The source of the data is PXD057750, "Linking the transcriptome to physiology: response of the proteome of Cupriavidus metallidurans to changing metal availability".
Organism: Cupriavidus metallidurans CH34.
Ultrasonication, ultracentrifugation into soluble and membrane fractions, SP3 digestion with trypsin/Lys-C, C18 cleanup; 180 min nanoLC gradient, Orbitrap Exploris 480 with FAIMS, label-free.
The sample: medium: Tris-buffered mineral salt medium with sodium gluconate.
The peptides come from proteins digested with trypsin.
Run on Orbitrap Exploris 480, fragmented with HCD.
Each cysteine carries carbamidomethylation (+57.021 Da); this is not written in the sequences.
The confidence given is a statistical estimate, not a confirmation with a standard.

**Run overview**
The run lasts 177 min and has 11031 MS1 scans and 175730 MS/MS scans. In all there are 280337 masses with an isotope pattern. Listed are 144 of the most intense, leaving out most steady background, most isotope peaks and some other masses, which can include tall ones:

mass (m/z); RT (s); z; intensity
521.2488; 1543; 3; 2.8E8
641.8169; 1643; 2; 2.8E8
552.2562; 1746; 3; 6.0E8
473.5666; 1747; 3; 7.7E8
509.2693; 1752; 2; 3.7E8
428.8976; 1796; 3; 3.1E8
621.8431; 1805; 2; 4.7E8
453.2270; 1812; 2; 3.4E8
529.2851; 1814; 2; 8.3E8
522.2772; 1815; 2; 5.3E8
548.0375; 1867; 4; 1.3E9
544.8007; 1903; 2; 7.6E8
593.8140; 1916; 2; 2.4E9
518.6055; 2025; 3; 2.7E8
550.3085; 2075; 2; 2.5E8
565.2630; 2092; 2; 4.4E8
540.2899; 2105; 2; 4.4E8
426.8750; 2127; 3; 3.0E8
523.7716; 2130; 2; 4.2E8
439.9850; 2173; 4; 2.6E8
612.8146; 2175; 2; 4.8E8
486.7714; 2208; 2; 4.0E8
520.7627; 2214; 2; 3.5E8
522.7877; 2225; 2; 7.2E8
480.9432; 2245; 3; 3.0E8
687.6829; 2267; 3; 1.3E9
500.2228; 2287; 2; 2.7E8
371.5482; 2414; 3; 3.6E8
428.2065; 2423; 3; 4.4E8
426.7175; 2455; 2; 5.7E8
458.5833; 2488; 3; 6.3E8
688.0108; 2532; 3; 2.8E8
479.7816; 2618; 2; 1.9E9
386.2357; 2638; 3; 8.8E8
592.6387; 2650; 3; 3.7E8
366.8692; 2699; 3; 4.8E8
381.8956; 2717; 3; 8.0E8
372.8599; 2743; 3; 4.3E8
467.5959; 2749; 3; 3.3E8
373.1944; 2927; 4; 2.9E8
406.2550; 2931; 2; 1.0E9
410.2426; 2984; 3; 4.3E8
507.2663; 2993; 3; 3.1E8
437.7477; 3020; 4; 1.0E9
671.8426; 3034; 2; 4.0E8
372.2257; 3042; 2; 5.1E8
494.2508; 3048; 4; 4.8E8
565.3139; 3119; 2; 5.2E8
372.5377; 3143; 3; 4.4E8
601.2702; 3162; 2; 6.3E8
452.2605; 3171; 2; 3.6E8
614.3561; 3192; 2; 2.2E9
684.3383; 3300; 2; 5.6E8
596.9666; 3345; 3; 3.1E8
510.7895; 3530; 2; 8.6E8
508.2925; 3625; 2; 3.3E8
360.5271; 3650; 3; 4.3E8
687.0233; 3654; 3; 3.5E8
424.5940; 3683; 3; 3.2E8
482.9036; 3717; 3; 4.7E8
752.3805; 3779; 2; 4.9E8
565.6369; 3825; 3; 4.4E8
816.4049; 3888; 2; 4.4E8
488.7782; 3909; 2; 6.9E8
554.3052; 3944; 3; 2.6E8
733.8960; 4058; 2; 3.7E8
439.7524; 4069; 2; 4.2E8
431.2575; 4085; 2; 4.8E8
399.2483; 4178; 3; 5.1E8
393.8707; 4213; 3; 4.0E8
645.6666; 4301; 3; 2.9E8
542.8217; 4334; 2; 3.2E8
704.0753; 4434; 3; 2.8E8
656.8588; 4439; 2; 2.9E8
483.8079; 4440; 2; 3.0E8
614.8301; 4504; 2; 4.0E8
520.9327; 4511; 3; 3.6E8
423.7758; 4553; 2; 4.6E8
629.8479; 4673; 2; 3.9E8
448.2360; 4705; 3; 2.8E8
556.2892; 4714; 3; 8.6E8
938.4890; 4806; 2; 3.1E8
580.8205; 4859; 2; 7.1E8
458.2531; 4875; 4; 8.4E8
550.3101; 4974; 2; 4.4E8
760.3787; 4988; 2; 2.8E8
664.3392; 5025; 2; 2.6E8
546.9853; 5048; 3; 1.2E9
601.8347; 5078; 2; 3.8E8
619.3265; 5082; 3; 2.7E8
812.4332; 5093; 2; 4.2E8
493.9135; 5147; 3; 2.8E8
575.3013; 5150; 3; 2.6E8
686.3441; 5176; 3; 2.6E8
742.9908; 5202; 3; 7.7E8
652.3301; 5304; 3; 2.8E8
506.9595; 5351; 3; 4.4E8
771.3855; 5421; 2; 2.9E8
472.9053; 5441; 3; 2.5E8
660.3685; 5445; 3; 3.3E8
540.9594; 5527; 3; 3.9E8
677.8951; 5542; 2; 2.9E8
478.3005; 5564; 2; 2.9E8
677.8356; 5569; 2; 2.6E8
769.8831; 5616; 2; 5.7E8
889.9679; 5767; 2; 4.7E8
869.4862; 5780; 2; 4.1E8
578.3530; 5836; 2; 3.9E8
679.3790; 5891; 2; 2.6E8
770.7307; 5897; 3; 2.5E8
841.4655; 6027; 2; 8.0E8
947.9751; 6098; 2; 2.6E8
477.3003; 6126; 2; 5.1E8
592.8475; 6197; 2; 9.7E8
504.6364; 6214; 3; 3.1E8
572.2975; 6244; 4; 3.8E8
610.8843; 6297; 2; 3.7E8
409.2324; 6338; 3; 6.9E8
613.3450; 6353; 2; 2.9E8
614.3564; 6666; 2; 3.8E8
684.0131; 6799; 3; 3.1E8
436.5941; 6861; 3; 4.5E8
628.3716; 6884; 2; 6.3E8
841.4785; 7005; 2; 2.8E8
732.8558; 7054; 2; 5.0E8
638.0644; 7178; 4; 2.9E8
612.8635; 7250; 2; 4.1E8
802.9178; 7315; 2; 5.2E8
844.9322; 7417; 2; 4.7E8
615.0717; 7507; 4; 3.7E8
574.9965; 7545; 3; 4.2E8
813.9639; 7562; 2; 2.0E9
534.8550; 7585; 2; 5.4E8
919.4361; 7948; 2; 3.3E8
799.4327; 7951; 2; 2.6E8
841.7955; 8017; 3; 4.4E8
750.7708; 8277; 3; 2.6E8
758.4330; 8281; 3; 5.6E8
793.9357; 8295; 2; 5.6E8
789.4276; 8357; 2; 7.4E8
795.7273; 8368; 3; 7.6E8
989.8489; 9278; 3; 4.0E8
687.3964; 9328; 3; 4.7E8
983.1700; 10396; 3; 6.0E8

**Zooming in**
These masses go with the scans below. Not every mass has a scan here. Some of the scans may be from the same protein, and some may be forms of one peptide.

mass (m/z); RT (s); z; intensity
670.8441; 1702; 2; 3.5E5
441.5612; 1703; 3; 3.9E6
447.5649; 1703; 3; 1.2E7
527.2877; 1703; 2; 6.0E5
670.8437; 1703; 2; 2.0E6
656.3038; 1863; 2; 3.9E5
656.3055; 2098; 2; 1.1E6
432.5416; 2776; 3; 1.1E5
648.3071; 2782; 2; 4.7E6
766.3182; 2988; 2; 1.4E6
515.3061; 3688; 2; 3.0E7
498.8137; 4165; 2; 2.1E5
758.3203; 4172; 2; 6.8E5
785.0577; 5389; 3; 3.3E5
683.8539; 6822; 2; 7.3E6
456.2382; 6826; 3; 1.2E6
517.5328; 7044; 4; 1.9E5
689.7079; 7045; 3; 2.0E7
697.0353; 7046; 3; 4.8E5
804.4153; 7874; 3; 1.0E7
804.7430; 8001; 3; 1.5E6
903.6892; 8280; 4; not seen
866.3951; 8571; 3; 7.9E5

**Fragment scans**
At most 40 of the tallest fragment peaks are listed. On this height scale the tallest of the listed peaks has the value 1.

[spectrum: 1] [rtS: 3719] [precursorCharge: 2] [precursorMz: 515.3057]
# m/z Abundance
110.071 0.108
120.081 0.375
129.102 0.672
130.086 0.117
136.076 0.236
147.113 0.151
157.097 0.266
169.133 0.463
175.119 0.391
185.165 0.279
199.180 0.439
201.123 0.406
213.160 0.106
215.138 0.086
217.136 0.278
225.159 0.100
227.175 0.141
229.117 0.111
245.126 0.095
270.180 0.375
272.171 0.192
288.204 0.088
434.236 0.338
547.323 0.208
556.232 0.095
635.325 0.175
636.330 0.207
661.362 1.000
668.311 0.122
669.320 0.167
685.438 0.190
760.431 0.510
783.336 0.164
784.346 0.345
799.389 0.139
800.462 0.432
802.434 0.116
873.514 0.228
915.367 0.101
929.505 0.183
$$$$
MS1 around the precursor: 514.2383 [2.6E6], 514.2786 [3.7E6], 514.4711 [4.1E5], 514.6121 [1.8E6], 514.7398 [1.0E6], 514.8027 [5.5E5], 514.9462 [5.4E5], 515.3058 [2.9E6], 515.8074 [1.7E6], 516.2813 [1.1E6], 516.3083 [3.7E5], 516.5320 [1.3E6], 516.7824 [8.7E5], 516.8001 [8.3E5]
Interpreted peaks: 661.362 is y6, 129.102 is a2, 760.431 is y7, 175.119 is y1, 270.180 is b3, 434.236 is y4, 185.165 is internal VL-CO, 157.097 is b2, 873.514 is y8, 547.323 is y5, 213.160 is internal VL, 245.126 is y2-NH3, 215.138 is internal IT
Call: GVLVNITASR (prob. 0.99)
Protein: Cell division protein FtsZ (ftsZ, Q1LIN1)

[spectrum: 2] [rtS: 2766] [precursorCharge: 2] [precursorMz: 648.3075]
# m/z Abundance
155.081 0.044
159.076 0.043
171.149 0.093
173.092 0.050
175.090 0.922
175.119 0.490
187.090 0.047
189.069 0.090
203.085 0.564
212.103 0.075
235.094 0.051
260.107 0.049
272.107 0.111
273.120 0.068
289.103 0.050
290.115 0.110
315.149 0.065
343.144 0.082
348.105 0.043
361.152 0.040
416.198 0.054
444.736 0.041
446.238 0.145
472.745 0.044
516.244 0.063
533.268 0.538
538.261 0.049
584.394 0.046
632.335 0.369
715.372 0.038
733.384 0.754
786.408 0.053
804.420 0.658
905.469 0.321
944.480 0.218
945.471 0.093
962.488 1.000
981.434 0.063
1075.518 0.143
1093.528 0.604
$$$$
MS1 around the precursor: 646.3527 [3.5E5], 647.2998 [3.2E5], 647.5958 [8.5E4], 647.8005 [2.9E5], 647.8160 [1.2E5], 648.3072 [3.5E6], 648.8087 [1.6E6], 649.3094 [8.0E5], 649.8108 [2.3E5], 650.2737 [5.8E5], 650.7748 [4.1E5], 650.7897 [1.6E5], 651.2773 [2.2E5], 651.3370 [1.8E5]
Interpreted peaks: 962.488 is y10, 175.090 is a2, 733.384 is y7, 804.420 is y8, 1093.528 is y11, 203.085 is b2, 533.268 is y5, 175.119 is y1, 632.335 is y6, 905.469 is y9, 944.480 is y10-H2O, 446.238 is y4, 1075.518 is y11-H2O, 272.107 is internal MGT-H2O, 290.115 is internal MGT, 945.471 is y10-NH3, 189.069 is internal MG, 273.120 is y2-NH3, 516.244 is y5-NH3, 786.408 is y8-H2O, 173.092 is internal TA, 538.261 is y11-H2O++, 155.081 is internal TA-H2O, 472.745 is y10-H2O++, 159.076 is internal GT, 361.152 is internal MGTA, 715.372 is y7-H2O
Call: AMMGTATVSGVDR (prob. 0.99)
Protein: Cell division protein FtsZ (ftsZ, Q1LIN1)

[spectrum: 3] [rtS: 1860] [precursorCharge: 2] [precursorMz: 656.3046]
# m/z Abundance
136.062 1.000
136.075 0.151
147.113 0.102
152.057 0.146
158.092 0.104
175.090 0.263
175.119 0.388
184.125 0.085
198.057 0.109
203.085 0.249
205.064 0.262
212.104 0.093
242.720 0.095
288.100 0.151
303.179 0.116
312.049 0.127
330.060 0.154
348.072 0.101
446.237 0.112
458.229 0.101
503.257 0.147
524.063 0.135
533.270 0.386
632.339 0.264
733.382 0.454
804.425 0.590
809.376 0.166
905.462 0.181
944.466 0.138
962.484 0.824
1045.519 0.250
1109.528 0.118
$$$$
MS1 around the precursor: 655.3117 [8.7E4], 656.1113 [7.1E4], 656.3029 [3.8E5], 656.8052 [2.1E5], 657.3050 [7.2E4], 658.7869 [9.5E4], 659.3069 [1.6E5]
Relative to scan 2, this peptide measures about 15.99 Da heavier. The peaks in common include scan 2's y1, y4, y5, y6, y7, y8, y9 and y10. Shifted by that mass: scan 2's y11 to 1109.528.
Interpreted peaks: 962.484 is y10, 804.425 is y8, 733.382 is y7, 175.119 is y1, 533.270 is y5, 632.339 is y6, 175.090 is a2, 205.064 is internal M(+15.99)G, 203.085 is b2, 905.462 is y9, 944.466 is y10-H2O, 1109.528 is y11, 446.237 is y4, 158.092 is y1-NH3
Call: AMM(+15.99)GTATVSGVDR (prob. 0.99)
Protein: Cell division protein FtsZ (ftsZ, Q1LIN1)

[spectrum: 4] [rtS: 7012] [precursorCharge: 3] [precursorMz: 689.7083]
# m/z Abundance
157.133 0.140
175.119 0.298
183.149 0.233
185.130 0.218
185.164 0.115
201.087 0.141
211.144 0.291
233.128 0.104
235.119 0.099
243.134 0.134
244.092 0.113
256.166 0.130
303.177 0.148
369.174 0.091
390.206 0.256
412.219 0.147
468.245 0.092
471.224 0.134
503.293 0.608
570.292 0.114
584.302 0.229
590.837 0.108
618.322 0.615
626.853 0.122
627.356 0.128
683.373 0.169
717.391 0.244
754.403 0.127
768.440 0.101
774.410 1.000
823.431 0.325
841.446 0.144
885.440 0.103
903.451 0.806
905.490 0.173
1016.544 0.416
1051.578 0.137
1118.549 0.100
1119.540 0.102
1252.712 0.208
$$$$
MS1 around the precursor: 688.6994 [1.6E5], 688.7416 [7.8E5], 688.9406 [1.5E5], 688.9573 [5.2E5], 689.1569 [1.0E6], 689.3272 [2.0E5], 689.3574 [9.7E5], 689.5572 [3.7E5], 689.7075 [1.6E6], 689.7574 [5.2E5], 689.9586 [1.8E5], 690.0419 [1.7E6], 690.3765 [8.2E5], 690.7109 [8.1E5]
Interpreted peaks: 774.410 is y8, 903.451 is y9, 618.322 is y6, 503.293 is y5, 1016.544 is y10, 823.431 is b9-H2O, 175.119 is y1, 211.144 is internal PL, 390.206 is y4, 717.391 is y7, 183.149 is internal PL-CO, 584.302 is b6, 185.130 is b2, 683.373 is b7, 303.177 is y3, 841.446 is b9, 201.087 is internal AE, 157.133 is a2, 1051.578 is b11, 243.134 is internal LE, 256.166 is b3, 754.403 is b8, 885.440 is y9-H2O
Call: LAAEQAVASPLLEGVDLSGAR (prob. 0.99)
Protein: Cell division protein FtsZ (ftsZ, Q1LIN1)

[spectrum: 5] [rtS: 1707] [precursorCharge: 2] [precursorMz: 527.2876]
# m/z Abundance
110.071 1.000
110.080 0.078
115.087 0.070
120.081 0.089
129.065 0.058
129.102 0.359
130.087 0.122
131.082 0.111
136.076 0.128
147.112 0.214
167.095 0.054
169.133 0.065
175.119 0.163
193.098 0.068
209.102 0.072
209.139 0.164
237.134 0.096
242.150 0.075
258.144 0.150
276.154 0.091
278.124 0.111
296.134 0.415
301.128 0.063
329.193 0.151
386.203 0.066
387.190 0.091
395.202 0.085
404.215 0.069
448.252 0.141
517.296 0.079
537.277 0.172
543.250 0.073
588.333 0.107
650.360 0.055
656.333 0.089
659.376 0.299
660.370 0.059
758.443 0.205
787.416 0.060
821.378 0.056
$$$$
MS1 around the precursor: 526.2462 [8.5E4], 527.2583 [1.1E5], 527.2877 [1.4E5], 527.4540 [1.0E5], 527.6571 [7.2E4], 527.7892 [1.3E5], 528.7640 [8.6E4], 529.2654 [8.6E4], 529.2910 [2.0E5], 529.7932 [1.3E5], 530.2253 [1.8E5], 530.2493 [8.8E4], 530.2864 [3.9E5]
Interpreted peaks: 110.071 is H immonium, 296.134 is b3, 129.102 is y1-H2O, 659.376 is y6, 147.112 is y1, 758.443 is y7, 537.277 is b6, 209.139 is internal HV-CO, 258.144 is y2-H2O, 448.252 is y8++, 130.087 is y1-NH3, 278.124 is b3-H2O, 131.082 is a2, 588.333 is y5, 237.134 is internal HV, 387.190 is y3-NH3, 276.154 is y2, 395.202 is b4, 517.296 is y4, 242.150 is internal LQ, 209.102 is internal AH, 404.215 is y3, 386.203 is y3-H2O, 650.360 is b7
Call: SAHVAALQEK (prob. 0.99)
Protein: Cell division protein FtsZ (ftsZ, Q1LIN1)

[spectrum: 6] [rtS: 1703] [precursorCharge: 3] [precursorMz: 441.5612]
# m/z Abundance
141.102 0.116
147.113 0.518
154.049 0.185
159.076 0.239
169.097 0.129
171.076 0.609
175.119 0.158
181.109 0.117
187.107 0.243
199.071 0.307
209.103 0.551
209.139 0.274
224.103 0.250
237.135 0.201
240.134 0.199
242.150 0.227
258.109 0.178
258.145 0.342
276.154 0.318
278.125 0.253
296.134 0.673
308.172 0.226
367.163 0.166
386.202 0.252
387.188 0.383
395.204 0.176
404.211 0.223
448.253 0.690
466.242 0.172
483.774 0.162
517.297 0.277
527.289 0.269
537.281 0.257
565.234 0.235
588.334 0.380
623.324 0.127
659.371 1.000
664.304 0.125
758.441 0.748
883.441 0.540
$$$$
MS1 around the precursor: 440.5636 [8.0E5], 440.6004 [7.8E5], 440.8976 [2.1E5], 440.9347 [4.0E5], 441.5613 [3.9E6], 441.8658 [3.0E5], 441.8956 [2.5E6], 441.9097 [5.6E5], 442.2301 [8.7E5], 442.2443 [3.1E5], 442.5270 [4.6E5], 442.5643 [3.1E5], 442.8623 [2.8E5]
Compared with scan 5, this peptide measures about 269.10 Da heavier. The two peak together, so the shorter may have broken off the longer in the ion source. The peaks in common include scan 5's y1, y2, y3, y4, y5, y6, y7 and y8++. Shifted by that mass: scan 5's b3 to 565.234 (b6 here), b4 to 664.304 (b7 here).
Interpreted peaks: 659.371 is y6, 758.441 is y7, 448.253 is y8++, 296.134 is internal SAH, 171.076 is a2, 209.103 is internal AH, 147.113 is y1, 387.188 is y3-NH3, 588.334 is y5, 258.145 is y2-H2O, 276.154 is y2, 199.071 is b2, 517.297 is y4, 209.139 is internal HV-CO, 527.289 is y10++, 278.125 is internal SAH-H2O, 386.202 is y3-H2O, 159.076 is internal SA, 565.234 is b6, 242.150 is internal LQ, 308.172 is internal AHV, 404.211 is y3, 237.135 is internal HV, 258.109 is internal QE, 395.204 is internal SAHV, 483.774 is y9++, 664.304 is b7, 181.109 is internal AH-CO
Call: (-18.01)-ESASAHVAALQEK (prob. 0.70)
Protein: Cell division protein FtsZ (ftsZ, Q1LIN1), if the peptide is right

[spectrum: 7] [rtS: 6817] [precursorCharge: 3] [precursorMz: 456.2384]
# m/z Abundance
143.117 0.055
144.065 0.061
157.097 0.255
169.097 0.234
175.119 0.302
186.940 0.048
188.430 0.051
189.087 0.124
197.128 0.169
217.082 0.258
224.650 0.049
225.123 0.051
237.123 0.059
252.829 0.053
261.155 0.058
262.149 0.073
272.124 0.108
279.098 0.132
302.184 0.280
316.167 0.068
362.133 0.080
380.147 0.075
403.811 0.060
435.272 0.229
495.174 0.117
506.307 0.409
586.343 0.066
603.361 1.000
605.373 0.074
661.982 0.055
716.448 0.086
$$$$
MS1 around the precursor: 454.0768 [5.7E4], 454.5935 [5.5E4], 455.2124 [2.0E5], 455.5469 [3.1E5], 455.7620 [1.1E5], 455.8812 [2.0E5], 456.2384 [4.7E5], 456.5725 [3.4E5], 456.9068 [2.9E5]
Interpreted peaks: 603.361 is y5, 506.307 is y4, 175.119 is y1, 302.184 is y5++, 217.082 is internal DT, 157.097 is b2, 169.097 is internal PA, 435.272 is y3, 279.098 is internal YD, 189.087 is internal DT-CO, 495.174 is internal DTYD, 272.124 is b3, 716.448 is y6, 362.133 is internal DTY-H2O, 380.147 is internal DTY, 316.167 is internal PAF
Call: GVDTYDIPAFLR (prob. 0.99)
Protein: Cell division protein FtsZ (ftsZ, Q1LIN1)

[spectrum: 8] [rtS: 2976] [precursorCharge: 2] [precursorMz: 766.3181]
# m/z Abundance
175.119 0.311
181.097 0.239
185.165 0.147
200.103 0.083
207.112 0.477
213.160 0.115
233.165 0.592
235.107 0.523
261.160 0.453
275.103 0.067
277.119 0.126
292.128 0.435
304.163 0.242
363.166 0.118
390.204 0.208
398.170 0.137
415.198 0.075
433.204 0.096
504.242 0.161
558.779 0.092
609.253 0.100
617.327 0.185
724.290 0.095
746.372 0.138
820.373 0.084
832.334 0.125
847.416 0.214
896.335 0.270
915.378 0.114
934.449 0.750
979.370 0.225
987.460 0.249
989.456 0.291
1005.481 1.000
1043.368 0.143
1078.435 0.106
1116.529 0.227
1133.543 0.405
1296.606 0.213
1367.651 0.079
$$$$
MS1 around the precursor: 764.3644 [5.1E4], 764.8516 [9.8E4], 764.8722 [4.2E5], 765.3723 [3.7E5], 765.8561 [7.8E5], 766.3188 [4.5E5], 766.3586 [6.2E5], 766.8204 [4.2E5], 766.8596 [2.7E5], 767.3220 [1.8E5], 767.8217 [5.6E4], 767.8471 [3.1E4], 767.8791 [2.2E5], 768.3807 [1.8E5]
Interpreted peaks: 233.165 is a2, 261.160 is b2, 896.335 is y8, 979.370 is y9-CH4SO, 390.204 is b3, 1043.368 is y9, 832.334 is y8-CH4SO, 1078.435 is y10-CH4SO, 609.253 is y5, 724.290 is y6
Call: LFEVM(+15.99)GDDAEM(+15.99)DK (prob. 0.99)
Protein: Cell division protein FtsZ (ftsZ, Q1LIN1)

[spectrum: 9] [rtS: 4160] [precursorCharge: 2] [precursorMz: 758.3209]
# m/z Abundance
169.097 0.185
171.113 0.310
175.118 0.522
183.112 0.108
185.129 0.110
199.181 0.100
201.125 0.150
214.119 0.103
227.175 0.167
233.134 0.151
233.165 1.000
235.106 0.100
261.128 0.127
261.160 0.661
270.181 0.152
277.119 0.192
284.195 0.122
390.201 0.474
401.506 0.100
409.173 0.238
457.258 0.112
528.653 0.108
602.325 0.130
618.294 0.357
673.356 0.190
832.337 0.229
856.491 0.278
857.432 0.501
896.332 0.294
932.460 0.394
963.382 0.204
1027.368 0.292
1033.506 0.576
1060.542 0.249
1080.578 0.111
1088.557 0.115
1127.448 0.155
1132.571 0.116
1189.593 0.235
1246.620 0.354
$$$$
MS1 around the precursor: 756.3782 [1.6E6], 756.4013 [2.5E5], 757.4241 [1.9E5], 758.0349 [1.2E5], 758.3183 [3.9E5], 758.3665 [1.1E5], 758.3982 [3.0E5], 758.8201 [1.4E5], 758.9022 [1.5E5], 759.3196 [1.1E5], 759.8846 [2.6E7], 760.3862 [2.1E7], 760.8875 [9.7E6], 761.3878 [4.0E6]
Compared with scan 8, this peptide measures about 15.99 Da lighter. Recurring here: scan 8's b2, b3 and y8. Moved by the same mass: scan 8's y9 to 1027.368.
Interpreted peaks: 233.165 is a2, 261.160 is b2, 390.201 is b3, 896.332 is y8, 1027.368 is y9, 409.173 is y3
Call: LFEVMGDDAEM(+15.99)DK (prob. 0.90)
Protein: Cell division protein FtsZ (ftsZ, Q1LIN1)

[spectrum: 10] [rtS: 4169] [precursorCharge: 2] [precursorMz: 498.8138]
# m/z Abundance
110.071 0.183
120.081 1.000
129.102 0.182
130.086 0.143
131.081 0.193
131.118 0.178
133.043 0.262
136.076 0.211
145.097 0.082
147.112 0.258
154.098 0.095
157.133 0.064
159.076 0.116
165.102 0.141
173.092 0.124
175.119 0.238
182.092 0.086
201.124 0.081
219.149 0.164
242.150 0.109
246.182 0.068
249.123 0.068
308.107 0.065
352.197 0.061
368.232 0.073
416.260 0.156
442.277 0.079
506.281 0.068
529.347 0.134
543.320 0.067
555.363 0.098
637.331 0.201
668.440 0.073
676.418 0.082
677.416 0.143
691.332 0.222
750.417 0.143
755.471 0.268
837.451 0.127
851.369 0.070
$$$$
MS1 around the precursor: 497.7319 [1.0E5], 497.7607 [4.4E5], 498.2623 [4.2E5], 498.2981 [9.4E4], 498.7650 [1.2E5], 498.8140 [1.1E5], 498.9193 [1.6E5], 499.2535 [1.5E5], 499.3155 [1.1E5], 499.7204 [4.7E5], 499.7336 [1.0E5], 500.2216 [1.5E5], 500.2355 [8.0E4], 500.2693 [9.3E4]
Interpreted peaks: 755.471 is y7, 175.119 is y1, 242.150 is b2, 555.363 is y5, 442.277 is y8++, 368.232 is y3-NH3, 668.440 is y6
Call: LQSLVAPLR (prob. 0.99)
Protein: Transposase for insertion sequence element IS1086 (IS1086, P37248)

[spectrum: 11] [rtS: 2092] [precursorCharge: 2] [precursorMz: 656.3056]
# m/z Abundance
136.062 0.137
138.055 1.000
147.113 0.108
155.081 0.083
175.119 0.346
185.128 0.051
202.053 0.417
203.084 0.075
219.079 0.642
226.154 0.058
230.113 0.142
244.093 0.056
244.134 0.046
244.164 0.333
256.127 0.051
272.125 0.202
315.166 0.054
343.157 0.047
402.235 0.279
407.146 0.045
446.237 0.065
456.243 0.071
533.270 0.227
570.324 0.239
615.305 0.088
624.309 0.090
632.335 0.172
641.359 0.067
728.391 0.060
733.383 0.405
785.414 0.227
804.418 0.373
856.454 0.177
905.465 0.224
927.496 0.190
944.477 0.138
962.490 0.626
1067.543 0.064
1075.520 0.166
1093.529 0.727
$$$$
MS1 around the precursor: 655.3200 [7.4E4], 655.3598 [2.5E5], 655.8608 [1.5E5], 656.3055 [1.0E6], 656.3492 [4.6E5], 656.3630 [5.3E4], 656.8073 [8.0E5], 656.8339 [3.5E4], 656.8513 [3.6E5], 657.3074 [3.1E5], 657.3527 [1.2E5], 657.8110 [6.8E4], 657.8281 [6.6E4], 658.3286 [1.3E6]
Same precursor as scan 3, but 4 min later. A modification may sit on another residue here, which would move the fragments between the two sites. The peaks in common include scan 3's y1, y4, y5, y6, y7, y8, y9 and y10.
Interpreted peaks: 1093.529 is y11, 219.079 is b2, 962.490 is y10, 733.383 is y7, 804.418 is y8, 175.119 is y1, 533.270 is y5, 905.465 is y9, 272.125 is internal GVD, 632.335 is y6, 1075.520 is y11-H2O, 230.113 is internal GTA, 944.477 is y10-H2O, 624.309 is parent-CH4SO++, 615.305 is y6-NH3, 155.081 is b2-CH4SO, 446.237 is y4
Call: AM(+15.99)MGTATVSGVDR (prob. 0.99)
Protein: Cell division protein FtsZ (ftsZ, Q1LIN1)

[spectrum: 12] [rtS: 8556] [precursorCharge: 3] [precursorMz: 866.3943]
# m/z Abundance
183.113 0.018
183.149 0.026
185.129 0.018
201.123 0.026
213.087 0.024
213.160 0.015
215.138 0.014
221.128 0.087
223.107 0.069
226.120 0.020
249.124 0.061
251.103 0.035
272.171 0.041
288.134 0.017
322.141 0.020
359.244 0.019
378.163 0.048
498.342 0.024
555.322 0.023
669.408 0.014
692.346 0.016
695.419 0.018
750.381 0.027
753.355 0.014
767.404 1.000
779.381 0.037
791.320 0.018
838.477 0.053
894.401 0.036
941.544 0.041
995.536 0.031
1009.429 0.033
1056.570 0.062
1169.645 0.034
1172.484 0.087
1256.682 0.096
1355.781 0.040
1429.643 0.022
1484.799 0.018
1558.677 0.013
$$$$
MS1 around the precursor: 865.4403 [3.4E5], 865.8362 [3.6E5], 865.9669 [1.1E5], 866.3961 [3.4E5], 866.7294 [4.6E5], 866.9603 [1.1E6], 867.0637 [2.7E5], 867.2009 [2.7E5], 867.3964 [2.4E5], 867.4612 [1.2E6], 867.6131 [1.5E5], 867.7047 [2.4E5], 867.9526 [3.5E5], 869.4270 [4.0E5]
Interpreted peaks: 1172.484 is y10, 223.107 is a2, 779.381 is y7, 894.401 is y8, 251.103 is b2, 1009.429 is y9, 1429.643 is y13, 322.141 is b3, 359.244 is y3, 791.320 is b8-H2O, 692.346 is y6, 1558.677 is y14-H2O
Call: SYAAEDATVIFGTVYDDSMSDALR (prob. 0.90)
Protein: Cell division protein FtsZ (ftsZ, Q1LIN1)

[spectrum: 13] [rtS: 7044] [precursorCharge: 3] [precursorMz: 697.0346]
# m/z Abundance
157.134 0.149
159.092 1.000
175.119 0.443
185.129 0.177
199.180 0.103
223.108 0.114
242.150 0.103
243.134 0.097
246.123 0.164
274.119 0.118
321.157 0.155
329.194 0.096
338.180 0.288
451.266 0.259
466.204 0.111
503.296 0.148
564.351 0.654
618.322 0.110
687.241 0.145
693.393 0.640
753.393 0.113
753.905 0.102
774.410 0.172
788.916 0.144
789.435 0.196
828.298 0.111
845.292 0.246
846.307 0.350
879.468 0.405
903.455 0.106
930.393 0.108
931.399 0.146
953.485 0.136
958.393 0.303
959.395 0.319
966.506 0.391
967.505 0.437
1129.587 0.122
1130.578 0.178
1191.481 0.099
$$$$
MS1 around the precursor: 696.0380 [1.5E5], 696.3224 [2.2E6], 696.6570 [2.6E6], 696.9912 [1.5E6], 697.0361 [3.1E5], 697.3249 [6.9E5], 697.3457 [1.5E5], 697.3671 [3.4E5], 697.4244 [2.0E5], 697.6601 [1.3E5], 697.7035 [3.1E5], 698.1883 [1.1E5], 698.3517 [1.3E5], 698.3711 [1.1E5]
Interpreted peaks: 175.119 is y1, 185.129 is b2, 774.410 is y8, 157.134 is a2, 503.296 is y5, 788.916 is y16++, 753.393 is y15++, 618.322 is y6
Call: LAAEQAVASPLLEGVDLSGAR and a sodium ion in place of a proton (+21.982 Da), position not fixed by the fragments (prob. 0.40)
Protein: Cell division protein FtsZ (ftsZ, Q1LIN1), if the peptide is right

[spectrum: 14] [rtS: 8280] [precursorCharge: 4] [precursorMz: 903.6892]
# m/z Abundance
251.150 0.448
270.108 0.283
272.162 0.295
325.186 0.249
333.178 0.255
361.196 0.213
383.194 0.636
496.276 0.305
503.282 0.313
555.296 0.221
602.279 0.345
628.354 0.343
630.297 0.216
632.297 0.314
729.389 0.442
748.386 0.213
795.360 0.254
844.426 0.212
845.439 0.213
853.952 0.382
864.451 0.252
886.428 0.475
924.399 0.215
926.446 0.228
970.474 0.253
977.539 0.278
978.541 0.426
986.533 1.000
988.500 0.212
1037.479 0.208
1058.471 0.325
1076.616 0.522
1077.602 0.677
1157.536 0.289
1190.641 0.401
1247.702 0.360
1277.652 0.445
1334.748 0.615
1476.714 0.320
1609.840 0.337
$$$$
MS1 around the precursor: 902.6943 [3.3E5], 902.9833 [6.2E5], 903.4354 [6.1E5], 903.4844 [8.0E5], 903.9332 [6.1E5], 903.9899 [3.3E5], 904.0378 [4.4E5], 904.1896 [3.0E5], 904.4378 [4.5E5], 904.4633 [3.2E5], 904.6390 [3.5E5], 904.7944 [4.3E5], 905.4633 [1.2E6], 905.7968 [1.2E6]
Interpreted peaks: 886.428 is y16++, 602.279 is b6, 628.354 is y5, 1476.714 is y13, 970.474 is y18++, 926.446 is b9, 361.196 is y2, 844.426 is y7
Call: TGTDNIPVQMMAGLTAAPAHASPDYSGLDTPAVWR (prob. 0.60)
Protein: Cell division protein FtsZ (ftsZ, Q1LIN1), if the peptide is right

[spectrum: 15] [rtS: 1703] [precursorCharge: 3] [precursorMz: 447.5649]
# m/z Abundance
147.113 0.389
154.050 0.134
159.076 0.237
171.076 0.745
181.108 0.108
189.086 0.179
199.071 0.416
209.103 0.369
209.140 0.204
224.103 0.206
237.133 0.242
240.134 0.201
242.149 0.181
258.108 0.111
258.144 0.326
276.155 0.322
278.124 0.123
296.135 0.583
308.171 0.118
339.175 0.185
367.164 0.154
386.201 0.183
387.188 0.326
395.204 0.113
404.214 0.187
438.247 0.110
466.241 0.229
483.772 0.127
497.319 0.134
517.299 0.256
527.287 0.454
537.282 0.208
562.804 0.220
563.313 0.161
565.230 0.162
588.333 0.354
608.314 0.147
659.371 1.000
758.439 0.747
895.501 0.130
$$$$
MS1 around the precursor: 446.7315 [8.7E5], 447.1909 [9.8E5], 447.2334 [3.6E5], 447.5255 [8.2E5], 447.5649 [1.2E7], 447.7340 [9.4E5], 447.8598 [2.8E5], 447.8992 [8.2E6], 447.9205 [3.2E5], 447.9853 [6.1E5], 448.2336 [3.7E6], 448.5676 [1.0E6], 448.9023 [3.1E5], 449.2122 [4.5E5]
Against scan 5, this peptide measures about 287.11 Da heavier. The two peak together, so the shorter may have broken off the longer in the ion source. Shared peaks include scan 5's y1, y2, y3, y4, y5, y6 and y7.
Interpreted peaks: 659.371 is y6, 758.439 is y7, 296.135 is internal SAH, 527.287 is y10++, 199.071 is b2-H2O, 147.113 is y1, 209.103 is internal AH, 588.333 is y5, 258.144 is y2-H2O, 387.188 is y3-NH3, 276.155 is y2, 517.299 is y4, 237.133 is internal HV, 159.076 is internal SA, 562.804 is y11++, 209.140 is internal HV-CO, 404.214 is y3, 386.201 is y3-H2O, 242.149 is internal LQ, 189.086 is a2, 565.230 is b6-H2O, 895.501 is y8, 483.772 is y9++, 278.124 is internal SAH-H2O, 308.171 is internal AHV, 395.204 is internal SAHV, 258.108 is internal QE, 181.108 is internal AH-CO
Call: ESASAHVAALQEK (prob. 0.99)
Protein: Cell division protein FtsZ (ftsZ, Q1LIN1)

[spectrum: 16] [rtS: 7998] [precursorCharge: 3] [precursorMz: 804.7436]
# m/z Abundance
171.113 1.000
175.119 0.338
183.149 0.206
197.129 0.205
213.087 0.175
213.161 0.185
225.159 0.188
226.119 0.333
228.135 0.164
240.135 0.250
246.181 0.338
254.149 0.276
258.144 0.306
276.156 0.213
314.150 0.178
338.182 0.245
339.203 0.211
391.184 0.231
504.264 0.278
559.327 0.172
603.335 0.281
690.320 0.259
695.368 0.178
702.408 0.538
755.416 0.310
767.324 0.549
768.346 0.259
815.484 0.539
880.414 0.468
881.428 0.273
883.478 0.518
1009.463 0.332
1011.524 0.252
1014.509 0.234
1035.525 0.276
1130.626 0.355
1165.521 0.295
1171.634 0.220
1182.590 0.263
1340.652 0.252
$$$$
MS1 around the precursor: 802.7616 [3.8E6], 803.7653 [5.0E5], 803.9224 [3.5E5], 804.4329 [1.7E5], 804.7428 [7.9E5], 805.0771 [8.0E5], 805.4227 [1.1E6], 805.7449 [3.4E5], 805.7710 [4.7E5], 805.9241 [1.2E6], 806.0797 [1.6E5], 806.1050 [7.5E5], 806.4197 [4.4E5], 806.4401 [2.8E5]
Interpreted peaks: 171.113 is b2, 767.324 is b8, 815.484 is y7, 702.408 is y6, 880.414 is b9, 1130.626 is y10, 1009.463 is b10, 258.144 is y2-H2O, 1165.521 is b12-H2O, 603.335 is y5, 504.264 is y4, 690.320 is b14-H2O++, 1011.524 is b20++, 391.184 is y3, 276.156 is y2, 213.161 is internal IV
Call: VAEHGSGELESSVDSLIVVLN(+0.98)EK (prob. 0.99)
Protein: Cell division protein FtsZ (ftsZ, Q1LIN1)

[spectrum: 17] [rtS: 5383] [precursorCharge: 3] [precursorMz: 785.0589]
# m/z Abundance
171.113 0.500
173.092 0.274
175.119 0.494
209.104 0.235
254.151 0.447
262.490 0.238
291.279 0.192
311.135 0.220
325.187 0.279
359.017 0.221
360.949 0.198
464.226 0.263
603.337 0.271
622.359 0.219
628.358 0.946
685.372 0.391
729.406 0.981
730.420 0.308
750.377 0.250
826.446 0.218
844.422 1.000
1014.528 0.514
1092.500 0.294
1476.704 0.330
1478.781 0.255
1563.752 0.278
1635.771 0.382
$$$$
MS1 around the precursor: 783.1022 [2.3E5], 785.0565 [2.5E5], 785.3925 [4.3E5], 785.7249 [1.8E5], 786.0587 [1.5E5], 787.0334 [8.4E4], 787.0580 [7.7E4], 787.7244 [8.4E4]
Interpreted peaks: 844.422 is y7, 729.406 is y6, 628.358 is y5, 1014.528 is y9, 171.113 is b2, 175.119 is y1, 254.151 is b3-H2O, 1476.704 is y13, 325.187 is b4-H2O, 1563.752 is y14, 173.092 is internal TA, 464.226 is internal PAHAS, 209.104 is internal AH
Call: GLTAAPAHASPDYSGLDTPAVWR (prob. 0.90)
Protein: Cell division protein FtsZ (ftsZ, Q1LIN1)

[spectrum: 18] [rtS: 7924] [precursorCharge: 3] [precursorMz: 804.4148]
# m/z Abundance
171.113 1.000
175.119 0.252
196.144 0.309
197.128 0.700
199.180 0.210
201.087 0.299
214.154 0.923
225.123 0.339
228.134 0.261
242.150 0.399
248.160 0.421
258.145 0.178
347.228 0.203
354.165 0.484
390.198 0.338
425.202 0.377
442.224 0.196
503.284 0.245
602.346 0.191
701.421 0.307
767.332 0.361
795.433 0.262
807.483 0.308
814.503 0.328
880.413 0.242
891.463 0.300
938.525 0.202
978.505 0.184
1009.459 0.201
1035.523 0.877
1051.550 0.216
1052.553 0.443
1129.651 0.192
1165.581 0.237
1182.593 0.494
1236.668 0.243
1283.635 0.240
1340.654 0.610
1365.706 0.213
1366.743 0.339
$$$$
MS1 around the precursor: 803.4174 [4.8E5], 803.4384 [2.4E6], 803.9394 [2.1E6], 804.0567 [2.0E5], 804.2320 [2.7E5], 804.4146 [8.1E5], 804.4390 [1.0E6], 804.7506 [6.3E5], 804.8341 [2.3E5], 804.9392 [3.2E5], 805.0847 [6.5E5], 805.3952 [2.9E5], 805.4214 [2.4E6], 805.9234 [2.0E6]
Relative to scan 16, this peptide measures about 0.99 Da lighter. Shared peaks include scan 16's b2, b8, b9 and b10. Shifted by that mass: that scan's y3 to 390.198, y4 to 503.284, y5 to 602.346, y6 to 701.421, y7 to 814.503.
Interpreted peaks: 171.113 is b2, 767.332 is b8, 390.198 is y3, 814.503 is y7, 701.421 is y6, 503.284 is y4, 880.413 is b9, 1009.459 is b10, 1129.651 is y10, 602.346 is y5, 258.145 is y2-H2O
Call: VAEHGSGELESSVDSLIVVLNEK (prob. 0.90)
Protein: Cell division protein FtsZ (ftsZ, Q1LIN1)

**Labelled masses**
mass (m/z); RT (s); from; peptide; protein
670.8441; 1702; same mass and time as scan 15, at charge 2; ESASAHVAALQEK; ftsZ
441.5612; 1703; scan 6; (-18.01)-ESASAHVAALQEK (uncertain); ftsZ, if the peptide is right
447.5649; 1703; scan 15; ESASAHVAALQEK; ftsZ
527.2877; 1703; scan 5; SAHVAALQEK; ftsZ
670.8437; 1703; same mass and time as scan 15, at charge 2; ESASAHVAALQEK; ftsZ
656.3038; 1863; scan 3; AMM(+15.99)GTATVSGVDR; ftsZ
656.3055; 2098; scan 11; AM(+15.99)MGTATVSGVDR; ftsZ
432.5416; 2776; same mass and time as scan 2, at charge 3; AMMGTATVSGVDR; ftsZ
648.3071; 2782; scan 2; AMMGTATVSGVDR; ftsZ
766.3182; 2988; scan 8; LFEVM(+15.99)GDDAEM(+15.99)DK; ftsZ
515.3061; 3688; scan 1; GVLVNITASR; ftsZ
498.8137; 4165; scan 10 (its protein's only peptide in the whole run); LQSLVAPLR; IS1086 (rests on one peptide)
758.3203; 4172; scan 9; LFEVMGDDAEM(+15.99)DK; ftsZ
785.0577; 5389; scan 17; GLTAAPAHASPDYSGLDTPAVWR; ftsZ
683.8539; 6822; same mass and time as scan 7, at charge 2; GVDTYDIPAFLR; ftsZ
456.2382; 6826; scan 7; GVDTYDIPAFLR; ftsZ
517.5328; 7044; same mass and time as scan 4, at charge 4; LAAEQAVASPLLEGVDLSGAR; ftsZ
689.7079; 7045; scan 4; LAAEQAVASPLLEGVDLSGAR; ftsZ
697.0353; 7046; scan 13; LAAEQAVASPLLEGVDLSGAR, carrying a sodium ion in place of a proton (+21.982 Da) at an undetermined site (only a guess); ftsZ, if the peptide is right
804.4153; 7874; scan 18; VAEHGSGELESSVDSLIVVLNEK; ftsZ
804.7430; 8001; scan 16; VAEHGSGELESSVDSLIVVLN(+0.98)EK; ftsZ
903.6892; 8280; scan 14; TGTDNIPVQMMAGLTAAPAHASPDYSGLDTPAVWR (uncertain); ftsZ, if the peptide is right
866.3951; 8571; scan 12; SYAAEDATVIFGTVYDDSMSDALR; ftsZ

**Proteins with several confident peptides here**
- Scans 1, 2, 3, 4, 5, 7, 8, 9, 11, 12, 15, 16, 17 and 18: 10 peptides of Cell division protein FtsZ (ftsZ, Q1LIN1). These scans cover residues 145-180, 223-235, 238-268, 284-307, 342-364 and 368-392 of its 396 residues. Scans 6, 13 and 14 may belong here too.